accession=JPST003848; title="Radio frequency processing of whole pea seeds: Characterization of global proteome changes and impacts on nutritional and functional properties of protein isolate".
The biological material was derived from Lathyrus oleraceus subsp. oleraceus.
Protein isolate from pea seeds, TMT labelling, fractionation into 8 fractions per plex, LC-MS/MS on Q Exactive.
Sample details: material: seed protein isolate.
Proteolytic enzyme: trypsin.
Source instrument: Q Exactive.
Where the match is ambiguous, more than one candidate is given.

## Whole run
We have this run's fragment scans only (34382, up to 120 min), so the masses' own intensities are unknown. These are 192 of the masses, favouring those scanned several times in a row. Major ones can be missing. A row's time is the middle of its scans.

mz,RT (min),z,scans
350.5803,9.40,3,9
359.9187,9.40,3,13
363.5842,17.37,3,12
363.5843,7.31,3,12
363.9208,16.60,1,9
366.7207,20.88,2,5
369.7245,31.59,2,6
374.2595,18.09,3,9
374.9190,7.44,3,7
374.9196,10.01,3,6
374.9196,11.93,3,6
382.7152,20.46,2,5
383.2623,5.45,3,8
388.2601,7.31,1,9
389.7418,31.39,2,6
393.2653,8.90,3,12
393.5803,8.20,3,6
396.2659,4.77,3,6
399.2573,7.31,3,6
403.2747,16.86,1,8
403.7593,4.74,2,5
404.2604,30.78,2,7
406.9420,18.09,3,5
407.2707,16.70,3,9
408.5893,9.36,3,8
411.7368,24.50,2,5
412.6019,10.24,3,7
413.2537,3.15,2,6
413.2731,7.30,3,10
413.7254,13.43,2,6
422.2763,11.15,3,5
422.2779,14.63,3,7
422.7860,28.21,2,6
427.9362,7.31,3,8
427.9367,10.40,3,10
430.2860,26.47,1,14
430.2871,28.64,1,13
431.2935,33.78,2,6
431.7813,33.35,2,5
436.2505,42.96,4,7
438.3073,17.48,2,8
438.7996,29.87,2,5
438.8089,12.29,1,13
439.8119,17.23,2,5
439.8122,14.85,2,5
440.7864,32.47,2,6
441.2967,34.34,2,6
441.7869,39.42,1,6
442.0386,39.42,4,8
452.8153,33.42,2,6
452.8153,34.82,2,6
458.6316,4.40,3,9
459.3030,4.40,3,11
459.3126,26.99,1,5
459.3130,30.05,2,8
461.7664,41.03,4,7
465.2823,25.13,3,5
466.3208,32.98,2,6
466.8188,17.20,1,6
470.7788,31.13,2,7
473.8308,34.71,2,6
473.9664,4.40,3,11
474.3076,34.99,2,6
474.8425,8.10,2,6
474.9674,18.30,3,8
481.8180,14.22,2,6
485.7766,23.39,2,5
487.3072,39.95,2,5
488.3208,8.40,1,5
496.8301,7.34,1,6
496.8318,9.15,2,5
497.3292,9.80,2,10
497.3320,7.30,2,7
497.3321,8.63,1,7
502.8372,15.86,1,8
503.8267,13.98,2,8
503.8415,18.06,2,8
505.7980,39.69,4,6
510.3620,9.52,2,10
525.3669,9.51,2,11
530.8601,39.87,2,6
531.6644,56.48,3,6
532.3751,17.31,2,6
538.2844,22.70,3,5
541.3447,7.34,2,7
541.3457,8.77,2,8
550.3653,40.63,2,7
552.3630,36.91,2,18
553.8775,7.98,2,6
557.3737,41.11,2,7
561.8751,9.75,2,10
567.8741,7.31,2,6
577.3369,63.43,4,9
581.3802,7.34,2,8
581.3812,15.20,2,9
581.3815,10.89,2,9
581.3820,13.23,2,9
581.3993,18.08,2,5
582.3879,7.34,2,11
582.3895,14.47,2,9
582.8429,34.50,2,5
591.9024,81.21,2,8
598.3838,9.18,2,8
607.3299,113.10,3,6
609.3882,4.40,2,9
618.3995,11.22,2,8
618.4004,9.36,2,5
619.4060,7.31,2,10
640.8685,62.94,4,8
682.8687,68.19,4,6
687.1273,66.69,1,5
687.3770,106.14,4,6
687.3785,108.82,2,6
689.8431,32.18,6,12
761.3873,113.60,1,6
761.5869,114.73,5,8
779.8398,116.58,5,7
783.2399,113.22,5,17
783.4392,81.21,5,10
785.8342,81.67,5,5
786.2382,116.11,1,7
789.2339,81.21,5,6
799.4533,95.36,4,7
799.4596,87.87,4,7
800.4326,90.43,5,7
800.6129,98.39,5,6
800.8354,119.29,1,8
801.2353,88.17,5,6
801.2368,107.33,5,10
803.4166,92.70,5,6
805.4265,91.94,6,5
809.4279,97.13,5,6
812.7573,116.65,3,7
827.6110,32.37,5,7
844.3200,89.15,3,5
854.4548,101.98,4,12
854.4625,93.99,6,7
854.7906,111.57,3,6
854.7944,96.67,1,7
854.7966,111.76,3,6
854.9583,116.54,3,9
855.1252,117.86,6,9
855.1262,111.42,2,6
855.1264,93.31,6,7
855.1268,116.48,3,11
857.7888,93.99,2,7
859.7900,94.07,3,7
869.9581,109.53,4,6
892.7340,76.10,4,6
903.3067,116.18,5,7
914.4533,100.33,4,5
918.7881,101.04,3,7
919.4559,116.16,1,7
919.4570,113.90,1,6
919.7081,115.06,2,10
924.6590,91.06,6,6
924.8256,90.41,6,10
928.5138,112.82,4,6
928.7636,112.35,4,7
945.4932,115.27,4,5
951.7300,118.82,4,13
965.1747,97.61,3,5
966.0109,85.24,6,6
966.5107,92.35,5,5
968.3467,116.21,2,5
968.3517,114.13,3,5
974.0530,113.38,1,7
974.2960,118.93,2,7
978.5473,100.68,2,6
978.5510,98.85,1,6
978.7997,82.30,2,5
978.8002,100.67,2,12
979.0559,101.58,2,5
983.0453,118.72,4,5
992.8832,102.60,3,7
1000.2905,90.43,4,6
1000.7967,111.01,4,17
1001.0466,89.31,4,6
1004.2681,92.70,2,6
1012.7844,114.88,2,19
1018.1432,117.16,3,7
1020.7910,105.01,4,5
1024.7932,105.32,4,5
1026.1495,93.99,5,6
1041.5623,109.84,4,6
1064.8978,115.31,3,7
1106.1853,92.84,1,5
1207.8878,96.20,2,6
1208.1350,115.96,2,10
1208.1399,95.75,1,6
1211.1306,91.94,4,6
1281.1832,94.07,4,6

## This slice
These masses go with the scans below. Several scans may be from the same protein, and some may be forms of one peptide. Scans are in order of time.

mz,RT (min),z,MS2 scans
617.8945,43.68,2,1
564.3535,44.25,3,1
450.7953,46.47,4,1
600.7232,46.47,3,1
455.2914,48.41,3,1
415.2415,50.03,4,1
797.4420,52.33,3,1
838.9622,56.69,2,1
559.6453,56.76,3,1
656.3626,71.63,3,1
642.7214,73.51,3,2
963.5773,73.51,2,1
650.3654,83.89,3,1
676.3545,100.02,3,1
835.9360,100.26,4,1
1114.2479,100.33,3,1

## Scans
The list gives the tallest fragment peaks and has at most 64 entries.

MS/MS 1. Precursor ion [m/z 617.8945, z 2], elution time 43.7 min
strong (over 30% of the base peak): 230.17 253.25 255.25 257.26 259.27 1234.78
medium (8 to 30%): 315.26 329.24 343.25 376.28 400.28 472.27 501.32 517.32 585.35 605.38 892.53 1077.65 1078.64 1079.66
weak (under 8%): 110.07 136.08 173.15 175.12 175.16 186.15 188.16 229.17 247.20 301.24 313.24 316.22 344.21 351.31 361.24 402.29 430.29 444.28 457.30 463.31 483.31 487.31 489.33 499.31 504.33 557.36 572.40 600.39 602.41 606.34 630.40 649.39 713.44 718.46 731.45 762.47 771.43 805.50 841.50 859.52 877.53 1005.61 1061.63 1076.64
Explained peaks: 376.28 y1 +K[+229.1629], 504.33 y2 +Q, 605.38 y3 +T, 718.46 y4 +L, 805.50 y5 +S, 892.53 y6 +S, 343.25 b1 +[+229.1629]-I, 430.29 b2 +S, 517.32 b3 +S, 630.40 b4 +L, 731.45 b5 +T, 859.52 b6 +Q, 487.31 y2-NH3, 499.31 b3-H2O, 713.44 b5-H2O, 841.50 b6-H2O, 315.26 a1, 402.29 a2, 489.33 a3, 602.41 a4, 1234.78 parent, 230.17 whole tag
Best match: [+229.1629]-ISSLTQK[+229.1629]
How sure: near certain, 99%
Source protein: Glucosidase 2 subunit beta (KIW84_073428, A0A9D4VNM4)

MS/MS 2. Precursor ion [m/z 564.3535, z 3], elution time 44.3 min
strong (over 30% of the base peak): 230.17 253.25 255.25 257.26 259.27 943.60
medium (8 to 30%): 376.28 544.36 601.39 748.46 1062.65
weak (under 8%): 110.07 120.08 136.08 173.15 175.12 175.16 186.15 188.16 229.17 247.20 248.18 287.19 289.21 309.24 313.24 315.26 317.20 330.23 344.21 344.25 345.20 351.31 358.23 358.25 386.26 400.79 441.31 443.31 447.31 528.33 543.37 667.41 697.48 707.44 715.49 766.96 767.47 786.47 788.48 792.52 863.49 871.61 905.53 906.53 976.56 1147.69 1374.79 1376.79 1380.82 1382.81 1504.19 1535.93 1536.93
Explained peaks: 376.28 y1 +K[+229.1629], 447.31 y2 +A, 544.36 y3 +P, 601.39 y4 +G, 748.46 y5 +F, 863.49 y6 +D, 976.56 y7 +L, 358.23 b1 +[+229.1629]-Q, 715.49 b2 +K[+229.1629], 358.25 b2++, 943.60 b4 +LD, 1147.69 b6 +FG, 330.23 a1, 120.08 imm F, 230.17 whole tag
Best match: [+229.1629]-QK[+229.1629]LDFGPAK[+229.1629]
How sure: near certain, 99%
Source protein: Glucosidase 2 subunit beta (KIW84_073428, A0A9D4VNM4)

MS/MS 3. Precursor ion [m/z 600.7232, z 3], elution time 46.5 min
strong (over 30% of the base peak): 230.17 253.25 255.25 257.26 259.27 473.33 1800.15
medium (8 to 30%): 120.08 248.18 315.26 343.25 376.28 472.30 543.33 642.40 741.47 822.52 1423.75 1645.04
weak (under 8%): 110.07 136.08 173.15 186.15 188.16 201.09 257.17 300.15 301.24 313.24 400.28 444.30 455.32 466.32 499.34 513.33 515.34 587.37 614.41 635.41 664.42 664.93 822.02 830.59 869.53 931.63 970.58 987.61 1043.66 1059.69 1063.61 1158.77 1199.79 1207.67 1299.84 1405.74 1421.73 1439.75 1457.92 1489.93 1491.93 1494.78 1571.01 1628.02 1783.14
Explained peaks: 376.28 y1 +K[+229.1629], 473.33 y2 +P, 830.59 y3 +K[+229.1629], 931.63 y4 +T, 466.32 y4++, 1059.69 y5 +Q, 1158.77 y6 +V, 664.93 y8++ +AV, 1457.92 y9 +E, 343.25 b1 +[+229.1629]-I, 472.30 b2 +E, 543.33 b3 +A, 642.40 b4 +V, 741.47 b5 +V, 869.53 b6 +Q, 970.58 b7 +T, 664.42 b8++ +K[+229.1629], 455.32 y2-H2O, 315.26 a1, 444.30 a2, 515.34 a3, 614.41 a4, 1800.15 parent, 300.15 internal EAV, 587.37 internal QTK[+229.1629], 230.17 whole tag
Best match: [+229.1629]-IEAVVQTK[+229.1629]PK[+229.1629]
How sure: near certain, 99%
Source protein: Probable voltage-gated potassium channel subunit beta (KIW84_061311, A0A9D4W4P0)

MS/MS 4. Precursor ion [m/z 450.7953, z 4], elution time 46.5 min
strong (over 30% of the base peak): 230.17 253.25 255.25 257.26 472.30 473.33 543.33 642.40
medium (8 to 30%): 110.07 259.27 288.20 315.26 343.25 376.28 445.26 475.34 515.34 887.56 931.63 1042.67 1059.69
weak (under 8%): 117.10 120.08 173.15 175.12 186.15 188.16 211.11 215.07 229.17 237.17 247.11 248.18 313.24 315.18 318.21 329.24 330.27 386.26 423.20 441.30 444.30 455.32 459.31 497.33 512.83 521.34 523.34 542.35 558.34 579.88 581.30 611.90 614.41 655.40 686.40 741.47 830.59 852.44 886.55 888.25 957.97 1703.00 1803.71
The same neutral mass as scan 3, in a different charge state and at about the same time. Recurring here: that scan's b3, b4, b5, y1, y2, y3, y4 and y5.
Explained peaks: 376.28 y1 +K[+229.1629], 473.33 y2 +P, 237.17 y2++, 830.59 y3 +K[+229.1629], 931.63 y4 +T, 1059.69 y5 +Q, 579.88 y6++ +V, 343.25 b1 +[+229.1629]-I, 472.30 b2 +E, 543.33 b3 +A, 642.40 b4 +V, 741.47 b5 +V, 455.32 y2-H2O, 1042.67 y5-NH3, 521.34 y5-H2O++, 315.26 a1, 444.30 a2, 515.34 a3, 614.41 a4, 441.30 internal TK[+229.1629]-H2O, 459.31 internal TK[+229.1629], 230.17 whole tag
Best match: [+229.1629]-IEAVVQTK[+229.1629]PK[+229.1629]
How sure: near certain, 99%
Source protein: Probable voltage-gated potassium channel subunit beta (KIW84_061311, A0A9D4W4P0)

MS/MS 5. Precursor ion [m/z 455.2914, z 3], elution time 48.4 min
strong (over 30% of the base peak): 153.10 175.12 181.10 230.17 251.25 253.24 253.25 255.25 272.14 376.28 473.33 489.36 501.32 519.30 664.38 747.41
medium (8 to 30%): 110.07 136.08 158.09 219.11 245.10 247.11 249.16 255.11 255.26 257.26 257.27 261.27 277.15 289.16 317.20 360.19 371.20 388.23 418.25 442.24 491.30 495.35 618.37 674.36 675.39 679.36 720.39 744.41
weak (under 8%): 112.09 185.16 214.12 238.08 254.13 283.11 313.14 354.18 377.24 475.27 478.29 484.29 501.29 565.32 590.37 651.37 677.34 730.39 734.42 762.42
Explained peaks: 376.28 y1 +K[+229.1629], 489.36 y2 +L, 317.20 b1 +[+229.1629]-S, 418.25 b2 +T, 519.30 b3 +T, 618.37 b4 +V, 675.39 b5 +G, 762.42 b6 +S, 501.29 b3-H2O, 744.41 b6-H2O, 491.30 a3, 590.37 a4, 734.42 a6, 230.17 whole tag
Best match: [+229.1629]-STTVGSILK[+229.1629]
How sure: near certain, 99%
Source protein: SNF1- protein kinase regulatory subunit gamma-1-like (KIW84_023623, A0A9D5BC72)

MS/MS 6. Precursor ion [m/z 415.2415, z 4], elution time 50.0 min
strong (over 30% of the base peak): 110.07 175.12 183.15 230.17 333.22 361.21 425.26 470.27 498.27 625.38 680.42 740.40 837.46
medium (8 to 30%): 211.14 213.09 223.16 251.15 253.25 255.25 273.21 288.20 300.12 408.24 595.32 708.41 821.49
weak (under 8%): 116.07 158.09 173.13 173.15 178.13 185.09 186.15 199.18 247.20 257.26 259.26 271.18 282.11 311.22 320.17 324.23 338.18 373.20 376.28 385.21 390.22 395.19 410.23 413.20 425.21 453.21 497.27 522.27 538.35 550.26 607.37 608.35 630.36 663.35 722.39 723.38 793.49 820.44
Explained peaks: 175.12 y1 +R, 288.20 y2 +L, 425.26 y3 +H, 538.35 y4 +L, 625.38 y5 +S, 740.40 y6 +D, 837.46 y7 +P, 361.21 b1 +[+229.1629]-M, 498.27 b2 +H, 595.32 b3 +P, 708.41 b4 +L, 821.49 b5 +L, 158.09 y1-NH3, 271.18 y2-NH3, 408.24 y3-NH3, 607.37 y5-H2O, 608.35 y5-NH3, 722.39 y6-H2O, 723.38 y6-NH3, 820.44 y7-NH3, 410.23 y7-H2O++, 333.22 a1, 470.27 a2, 793.49 a5, 183.15 internal PL-CO, 185.09 internal PD-CO, 211.14 internal PL, 213.09 internal PD, 223.16 internal LH-CO, 251.15 internal LH, 282.11 internal PDS-H2O, 300.12 internal PDS, 320.17 internal SLH-H2O, 324.23 internal PLL, 338.18 internal SLH, 413.20 internal LPDS, 453.21 internal DSLH, 550.26 internal PDSLH, 663.35 internal PDSLHL, 110.07 imm H, 230.17 whole tag
Best match: [+229.1629]-MHPLLPDSLHLR
How sure: near certain, 99%
Source protein: Alpha-dioxygenase PIOX (alphaDOX1, Q5GQ66)

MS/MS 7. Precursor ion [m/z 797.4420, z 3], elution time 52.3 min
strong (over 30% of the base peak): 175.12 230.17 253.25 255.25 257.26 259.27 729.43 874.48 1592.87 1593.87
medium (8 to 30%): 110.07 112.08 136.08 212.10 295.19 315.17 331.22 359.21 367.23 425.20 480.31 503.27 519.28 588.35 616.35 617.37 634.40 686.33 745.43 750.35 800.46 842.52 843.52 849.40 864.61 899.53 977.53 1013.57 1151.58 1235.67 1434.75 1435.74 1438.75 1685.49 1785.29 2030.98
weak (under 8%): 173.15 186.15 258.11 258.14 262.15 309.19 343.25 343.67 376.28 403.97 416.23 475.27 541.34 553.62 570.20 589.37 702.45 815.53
Explained peaks: 175.12 y1 +R, 541.34 y5, 800.46 y8 +GTT, 899.53 y9 +V, 1013.57 y10 +N, 367.23 b1 +[+229.1629]-H, 480.31 b2 +L, 617.37 b3 +H, 309.19 b3++, 745.43 b4 +Q, 874.48 b5 +E, 519.28 b6++ +Y, 1151.58 b7 +N, 589.37 a3, 258.14 internal VGT, 110.07 imm H, 136.08 imm Y, 230.17 whole tag
Best match: [+229.1629]-HLHQEYNLLNVGTTPVGIR
How sure: near certain, 99%
Source protein: Alpha-dioxygenase PIOX (alphaDOX1, Q5GQ66)
Looks chimeric with: [+229.1629]-EGSLLLPNYNSR (2+, m/z 796.44): 262.15 y2, 416.23 b2, 503.27 b3, 616.35 b4, 729.43 b5, 750.35 y6, 842.52 b6

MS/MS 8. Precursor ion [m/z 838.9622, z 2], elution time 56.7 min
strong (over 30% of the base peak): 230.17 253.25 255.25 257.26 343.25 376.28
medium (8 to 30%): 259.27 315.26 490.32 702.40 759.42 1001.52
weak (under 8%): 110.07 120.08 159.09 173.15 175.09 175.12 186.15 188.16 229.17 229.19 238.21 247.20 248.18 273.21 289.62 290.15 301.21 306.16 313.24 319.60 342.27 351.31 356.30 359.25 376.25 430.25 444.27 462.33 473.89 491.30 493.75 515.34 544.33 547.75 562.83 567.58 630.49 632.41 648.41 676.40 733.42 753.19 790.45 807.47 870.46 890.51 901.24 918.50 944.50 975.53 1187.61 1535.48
Explained peaks: 376.28 y1 +K[+229.1629], 491.30 y2 +D, 702.40 y4 +PN, 759.42 y5 +G, 944.50 y7 +GQ, 1001.52 y8 +G, 1187.61 y9 +W, 343.25 b1 +[+229.1629]-I, 490.32 b2 +F, 676.40 b3 +W, 733.42 b4 +G, 790.45 b5 +G, 918.50 b6 +Q, 975.53 b7 +G, 359.25 y1-NH3, 870.46 y6-NH3, 315.26 a1, 462.33 a2, 648.41 a3, 890.51 a6, 120.08 imm F, 159.09 imm W, 230.17 whole tag
Best match: [+229.1629]-IFWGGQGPNDK[+229.1629]
How sure: near certain, 99%
Source protein: Probable voltage-gated potassium channel subunit beta (KIW84_061311, A0A9D4W4P0)

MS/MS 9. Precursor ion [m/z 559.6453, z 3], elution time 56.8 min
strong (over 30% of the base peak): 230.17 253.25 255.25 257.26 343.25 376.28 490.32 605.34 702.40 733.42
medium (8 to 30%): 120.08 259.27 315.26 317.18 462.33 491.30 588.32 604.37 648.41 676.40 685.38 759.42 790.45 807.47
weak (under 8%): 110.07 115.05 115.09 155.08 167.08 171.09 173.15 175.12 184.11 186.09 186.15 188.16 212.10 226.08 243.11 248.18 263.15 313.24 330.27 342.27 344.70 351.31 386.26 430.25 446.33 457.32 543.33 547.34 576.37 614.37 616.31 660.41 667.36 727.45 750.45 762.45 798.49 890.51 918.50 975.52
The same neutral mass as scan 8, in a different charge state and at about the same time. Shared peaks include scan 8's b4, b5, b6, b7, y1, y2, y4 and y5.
Explained peaks: 376.28 y1 +K[+229.1629], 491.30 y2 +D, 605.34 y3 +N, 702.40 y4 +P, 759.42 y5 +G, 343.25 b1 +[+229.1629]-I, 490.32 b2 +F, 676.40 b3 +W, 733.42 b4 +G, 790.45 b5 +G, 918.50 b6 +Q, 975.52 b7 +G, 588.32 y3-NH3, 685.38 y4-NH3, 315.26 a1, 462.33 a2, 648.41 a3, 762.45 a5, 890.51 a6, 115.05 internal GG, 155.08 internal GP, 184.11 internal PN-CO, 186.09 internal GQ, 212.10 internal PN, 243.11 internal GGQ, 120.08 imm F, 230.17 whole tag
Best match: [+229.1629]-IFWGGQGPNDK[+229.1629]
How sure: near certain, 99%
Source protein: Probable voltage-gated potassium channel subunit beta (KIW84_061311, A0A9D4W4P0)

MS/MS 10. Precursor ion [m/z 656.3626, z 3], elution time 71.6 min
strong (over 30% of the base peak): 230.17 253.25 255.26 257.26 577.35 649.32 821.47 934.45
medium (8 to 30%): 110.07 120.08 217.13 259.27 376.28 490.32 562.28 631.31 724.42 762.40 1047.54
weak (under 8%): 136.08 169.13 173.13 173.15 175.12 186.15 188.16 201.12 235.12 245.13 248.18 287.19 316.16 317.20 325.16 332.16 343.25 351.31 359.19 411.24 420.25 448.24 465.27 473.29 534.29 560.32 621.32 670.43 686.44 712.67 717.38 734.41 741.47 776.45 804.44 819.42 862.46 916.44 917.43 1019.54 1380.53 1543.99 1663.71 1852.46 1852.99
Explained peaks: 376.28 y1 +K[+229.1629], 490.32 y2 +N, 577.35 y3 +S, 724.42 y4 +F, 821.47 y5 +P, 411.24 y5++, 317.20 b1 +[+229.1629]-S, 448.24 b2 +M, 562.28 b3 +N, 649.32 b4 +S, 762.40 b5 +L, 819.42 b6 +G, 934.45 b7 +D, 1047.54 b8 +L, 473.29 y2-NH3, 804.44 y5-NH3, 631.31 b4-H2O, 916.44 b7-H2O, 917.43 b7-NH3, 420.25 a2, 534.29 a3, 621.32 a4, 734.41 a5, 1019.54 a8, 173.13 internal SL-CO, 201.12 internal SL, 217.13 internal PF-CO, 245.13 internal PF, 332.16 internal PFS, 120.08 imm F, 230.17 whole tag
Best match: [+229.1629]-SMNSLGDLVPFSNK[+229.1629]
How sure: near certain, 99%
Source protein: allene-oxide cyclase (KIW84_022864, A0A9D4YFX7)

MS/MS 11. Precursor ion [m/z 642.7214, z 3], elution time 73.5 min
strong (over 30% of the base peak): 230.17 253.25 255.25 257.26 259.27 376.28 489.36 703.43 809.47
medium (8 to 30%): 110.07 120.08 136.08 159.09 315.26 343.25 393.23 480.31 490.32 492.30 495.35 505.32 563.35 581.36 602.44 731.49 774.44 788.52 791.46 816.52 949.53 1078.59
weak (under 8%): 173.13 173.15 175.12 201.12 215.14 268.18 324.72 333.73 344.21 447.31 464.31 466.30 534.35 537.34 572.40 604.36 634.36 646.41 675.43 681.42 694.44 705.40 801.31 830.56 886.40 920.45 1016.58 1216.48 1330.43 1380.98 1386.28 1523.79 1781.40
Explained peaks: 376.28 y1 +K[+229.1629], 489.36 y2 +L, 602.44 y3 +L, 731.49 y4 +E, 830.56 y5 +V, 343.25 b1 +[+229.1629]-I, 480.31 b2 +H, 581.36 b3 +T, 694.44 b4 +I, 809.47 b5 +D, 563.35 b3-H2O, 791.46 b5-H2O, 1078.59 b7-H2O, 315.26 a1, 110.07 imm H, 159.09 imm W, 230.17 whole tag
Best match: [+229.1629]-IHTIDWTVELLK[+229.1629]
How sure: near certain, 99%
Source protein: Alpha-dioxygenase PIOX (alphaDOX1, Q5GQ66)

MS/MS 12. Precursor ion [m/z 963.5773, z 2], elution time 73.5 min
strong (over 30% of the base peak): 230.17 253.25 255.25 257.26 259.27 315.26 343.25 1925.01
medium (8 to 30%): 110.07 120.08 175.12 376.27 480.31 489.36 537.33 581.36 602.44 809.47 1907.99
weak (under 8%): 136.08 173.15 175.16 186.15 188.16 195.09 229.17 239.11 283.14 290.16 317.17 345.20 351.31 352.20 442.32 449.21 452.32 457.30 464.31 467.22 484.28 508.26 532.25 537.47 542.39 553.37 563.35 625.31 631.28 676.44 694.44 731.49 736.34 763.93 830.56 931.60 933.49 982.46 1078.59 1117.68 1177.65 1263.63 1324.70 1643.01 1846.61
The same neutral mass as scan 11, at another charge and at about the same time. The peaks in common include scan 11's b3, b4, b5, y1, y2, y3, y4 and y5.
Explained peaks: 376.27 y1 +K[+229.1629], 489.36 y2 +L, 602.44 y3 +L, 731.49 y4 +E, 830.56 y5 +V, 931.60 y6 +T, 1117.68 y7 +W, 343.25 b1 +[+229.1629]-I, 480.31 b2 +H, 581.36 b3 +T, 694.44 b4 +I, 809.47 b5 +D, 1324.70 b9, 457.30 y6-H2O++, 563.35 b3-H2O, 676.44 b4-H2O, 1078.59 b7-H2O, 1177.65 b8-H2O, 315.26 a1, 452.32 a2, 553.37 a3, 352.20 internal HTI, 467.22 internal HTID, 110.07 imm H, 230.17 whole tag
Best match: [+229.1629]-IHTIDWTVELLK[+229.1629]
How sure: near certain, 99%
Source protein: Alpha-dioxygenase PIOX (alphaDOX1, Q5GQ66)

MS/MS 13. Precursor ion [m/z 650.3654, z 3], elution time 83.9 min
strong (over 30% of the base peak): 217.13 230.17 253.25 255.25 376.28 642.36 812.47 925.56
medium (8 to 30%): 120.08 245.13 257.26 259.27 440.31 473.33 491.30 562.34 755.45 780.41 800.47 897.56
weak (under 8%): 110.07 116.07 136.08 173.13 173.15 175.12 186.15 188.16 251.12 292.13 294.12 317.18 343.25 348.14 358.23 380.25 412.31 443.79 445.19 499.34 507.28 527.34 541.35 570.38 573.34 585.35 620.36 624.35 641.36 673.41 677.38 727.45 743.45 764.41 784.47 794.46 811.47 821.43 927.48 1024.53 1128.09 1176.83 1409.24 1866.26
Explained peaks: 376.28 y1 +K[+229.1629], 491.30 y2 +D, 562.34 y3 +A, 780.41 y5 +MS, 927.48 y6 +F, 1024.53 y7 +P, 440.31 b2 +[+229.1629]-PL, 527.34 b3 +S, 642.36 b4 +D, 755.45 b5 +L, 812.47 b6 +G, 925.56 b7 +L, 624.35 b4-H2O, 794.46 b6-H2O, 412.31 a2, 499.34 a3, 727.45 a5, 784.47 a6, 897.56 a7, 217.13 internal PF-CO, 245.13 internal PF, 120.08 imm F, 230.17 whole tag
Best match: [+229.1629]-PLSDLGLPFMSADK[+229.1629]
How sure: near certain, 99%
Source protein: SNF1- protein kinase regulatory subunit gamma-1-like (KIW84_023623, A0A9D5BC72)

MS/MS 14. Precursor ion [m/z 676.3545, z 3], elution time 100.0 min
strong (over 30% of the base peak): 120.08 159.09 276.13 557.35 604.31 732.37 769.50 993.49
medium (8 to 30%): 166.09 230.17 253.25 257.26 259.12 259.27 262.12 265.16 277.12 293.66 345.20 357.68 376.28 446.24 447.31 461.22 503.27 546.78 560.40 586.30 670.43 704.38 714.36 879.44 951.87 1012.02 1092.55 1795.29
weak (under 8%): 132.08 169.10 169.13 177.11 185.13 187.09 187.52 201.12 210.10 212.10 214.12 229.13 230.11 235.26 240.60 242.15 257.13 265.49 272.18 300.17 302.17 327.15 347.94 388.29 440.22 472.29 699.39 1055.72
Explained peaks: 166.09 y1 +F, 345.20 b1 +[+229.1629]-D, 446.24 b2 +T, 503.27 b3 +G, 604.31 b4 +T, 732.37 b5 +Q, 879.44 b6 +F, 993.49 b7 +N, 1092.55 b8 +V, 276.13 y2-H2O, 277.12 y2-NH3, 586.30 b4-H2O, 714.36 b5-H2O, 704.38 a5, 185.13 internal IA, 212.10 internal TQ-H2O, 214.12 internal NV, 230.11 internal TQ, 242.15 internal IQ, 262.12 internal FN, 272.18 internal WI-CO, 300.17 internal WI, 120.08 imm F, 159.09 imm W, 230.17 whole tag
Best match: [+229.1629]-DTGTQFNVIAASWIQF
How sure: near certain, 99%
Source protein: Alpha-dioxygenase PIOX (alphaDOX1, Q5GQ66)

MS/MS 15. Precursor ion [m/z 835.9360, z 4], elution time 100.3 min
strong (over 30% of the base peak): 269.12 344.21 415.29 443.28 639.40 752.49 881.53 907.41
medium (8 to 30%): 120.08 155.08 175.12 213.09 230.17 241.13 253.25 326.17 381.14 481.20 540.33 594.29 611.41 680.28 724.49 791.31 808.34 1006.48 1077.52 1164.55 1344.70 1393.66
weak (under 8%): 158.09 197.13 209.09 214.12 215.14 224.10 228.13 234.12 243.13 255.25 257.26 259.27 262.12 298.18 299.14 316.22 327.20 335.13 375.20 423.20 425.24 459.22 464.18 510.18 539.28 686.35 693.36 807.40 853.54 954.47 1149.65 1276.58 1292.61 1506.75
Explained peaks: 175.12 y1 +R, 381.14 y3 +GC[+45.9877], 510.18 y4 +E, 680.28 y6 +GL, 808.34 y7 +Q, 907.41 y8 +V, 1006.48 y9 +V, 1077.52 y10 +A, 1164.55 y11 +S, 1292.61 y12 +Q, 1393.66 y13 +T, 1506.75 y14 +I, 344.21 b1 +[+229.1629]-N, 443.28 b2 +V, 540.33 b3 +P, 639.40 b4 +V, 752.49 b5 +I, 881.53 b6 +E, 1149.65 b9 +PGN, 158.09 y1-NH3, 791.31 y7-NH3, 1344.70 b11-NH3, 316.22 a1, 415.29 a2, 611.41 a4, 724.49 a5, 853.54 a6, 155.08 internal PG, 197.13 internal VP, 213.09 internal PD, 214.12 internal VN, 215.14 internal IT, 228.13 internal VQ, 234.12 internal NF-CO, 243.13 internal IE, 262.12 internal NF, 269.12 internal PGN, 326.17 internal PDI, 327.20 internal IVN, 375.20 internal NFI, 425.24 internal PDIV, 481.20 internal PGNPD, 539.28 internal PDIVN, 594.29 internal PGNPDI, 686.35 internal PDIVNF, 120.08 imm F, 230.17 whole tag
Best match: [+229.1629]-NVPVIEPGNPDIVNFITQSAVVQGLEGC[+45.9877]R
How sure: very likely, 90%
Source protein: SNF1- protein kinase regulatory subunit gamma-1-like (KIW84_023623, A0A9D5BC72)

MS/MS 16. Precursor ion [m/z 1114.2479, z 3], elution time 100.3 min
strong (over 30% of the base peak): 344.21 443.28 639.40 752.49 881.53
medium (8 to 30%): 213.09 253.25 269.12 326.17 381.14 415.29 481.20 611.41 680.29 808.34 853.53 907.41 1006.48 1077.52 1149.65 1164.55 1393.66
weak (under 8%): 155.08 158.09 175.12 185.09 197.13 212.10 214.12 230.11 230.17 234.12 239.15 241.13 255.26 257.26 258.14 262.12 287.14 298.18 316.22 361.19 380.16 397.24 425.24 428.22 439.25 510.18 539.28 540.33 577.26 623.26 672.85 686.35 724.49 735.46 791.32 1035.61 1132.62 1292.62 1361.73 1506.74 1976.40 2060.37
Same neutral mass as scan 15, in a different charge state and at about the same time. The peaks in common include that scan's y7, y8, y9, y10, y11, y12, y13 and y14.
Explained peaks: 175.12 y1 +R, 381.14 y3 +GC[+45.9877], 510.18 y4 +E, 623.26 y5 +L, 680.29 y6 +G, 808.34 y7 +Q, 907.41 y8 +V, 1006.48 y9 +V, 1077.52 y10 +A, 1164.55 y11 +S, 1292.62 y12 +Q, 1393.66 y13 +T, 1506.74 y14 +I, 344.21 b1 +[+229.1629]-N, 443.28 b2 +V, 540.33 b3 +P, 639.40 b4 +V, 752.49 b5 +I, 881.53 b6 +E, 1035.61 b8 +PG, 1149.65 b9 +N, 1361.73 b11 +PD, 158.09 y1-NH3, 791.32 y7-NH3, 735.46 b5-NH3, 1132.62 b9-NH3, 316.22 a1, 415.29 a2, 611.41 a4, 724.49 a5, 853.53 a6, 155.08 internal PG, 185.09 internal PD-CO, 197.13 internal VP, 212.10 internal NP, 213.09 internal PD, 214.12 internal VN, 230.11 internal TQ, 234.12 internal NF-CO, 258.14 internal SAV, 262.12 internal NF, 269.12 internal PGN, 287.14 internal QSA, 326.17 internal PDI, 361.19 internal VNF, 425.24 internal PDIV, 428.22 internal QGLE, 439.25 internal PVIE, 481.20 internal PGNPD, 539.28 internal PDIVN, 686.35 internal PDIVNF, 230.17 whole tag
Best match: [+229.1629]-NVPVIEPGNPDIVNFITQSAVVQGLEGC[+45.9877]R
How sure: very likely, 90%
Source protein: SNF1- protein kinase regulatory subunit gamma-1-like (KIW84_023623, A0A9D5BC72)

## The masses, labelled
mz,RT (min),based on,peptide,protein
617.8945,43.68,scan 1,[+229.1629]-ISSLTQK[+229.1629],Glucosidase 2 subunit beta (A0A9D4VNM4)
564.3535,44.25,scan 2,[+229.1629]-QK[+229.1629]LDFGPAK[+229.1629],Glucosidase 2 subunit beta (A0A9D4VNM4)
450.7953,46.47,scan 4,[+229.1629]-IEAVVQTK[+229.1629]PK[+229.1629],Probable voltage-gated potassium channel subunit beta (A0A9D4W4P0)
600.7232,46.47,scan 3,[+229.1629]-IEAVVQTK[+229.1629]PK[+229.1629],Probable voltage-gated potassium channel subunit beta (A0A9D4W4P0)
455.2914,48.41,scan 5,[+229.1629]-STTVGSILK[+229.1629],SNF1- protein kinase regulatory subunit gamma-1-like (A0A9D5BC72)
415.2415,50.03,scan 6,[+229.1629]-MHPLLPDSLHLR,alphaDOX1
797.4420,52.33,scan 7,[+229.1629]-HLHQEYNLLNVGTTPVGIR,alphaDOX1
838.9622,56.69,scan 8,[+229.1629]-IFWGGQGPNDK[+229.1629],Probable voltage-gated potassium channel subunit beta (A0A9D4W4P0)
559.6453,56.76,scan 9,[+229.1629]-IFWGGQGPNDK[+229.1629],Probable voltage-gated potassium channel subunit beta (A0A9D4W4P0)
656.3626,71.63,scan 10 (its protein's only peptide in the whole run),[+229.1629]-SMNSLGDLVPFSNK[+229.1629],allene-oxide cyclase (A0A9D4YFX7) (rests on one peptide)
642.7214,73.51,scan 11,[+229.1629]-IHTIDWTVELLK[+229.1629],alphaDOX1
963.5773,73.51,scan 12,[+229.1629]-IHTIDWTVELLK[+229.1629],alphaDOX1
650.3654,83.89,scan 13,[+229.1629]-PLSDLGLPFMSADK[+229.1629],SNF1- protein kinase regulatory subunit gamma-1-like (A0A9D5BC72)
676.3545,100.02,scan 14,[+229.1629]-DTGTQFNVIAASWIQF,alphaDOX1
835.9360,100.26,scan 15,[+229.1629]-NVPVIEPGNPDIVNFITQSAVVQGLEGC[+45.9877]R,SNF1- protein kinase regulatory subunit gamma-1-like (A0A9D5BC72)
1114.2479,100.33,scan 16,[+229.1629]-NVPVIEPGNPDIVNFITQSAVVQGLEGC[+45.9877]R,SNF1- protein kinase regulatory subunit gamma-1-like (A0A9D5BC72)

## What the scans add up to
- Scans 1 and 2: 2 peptides of Glucosidase 2 subunit beta (KIW84_073428, A0A9D4VNM4). These scans cover residues 489-504 of its 638 residues.
- Scans 3, 4, 8 and 9: 2 peptides of Probable voltage-gated potassium channel subunit beta (KIW84_061311, A0A9D4W4P0). These scans cover residues 83-93 and 313-322 of its 328 residues.
- Scans 5, 13, 15 and 16: 3 peptides of SNF1- protein kinase regulatory subunit gamma-1-like (KIW84_023623, A0A9D5BC72). These scans cover residues 208-216, 246-274 and 286-299 of its 449 residues.
- Scans 6, 7, 11, 12 and 14: 4 peptides of Alpha-dioxygenase PIOX (alphaDOX1, Q5GQ66). These scans cover residues 69-87, 150-165, 321-332 and 392-403 of its 643 residues.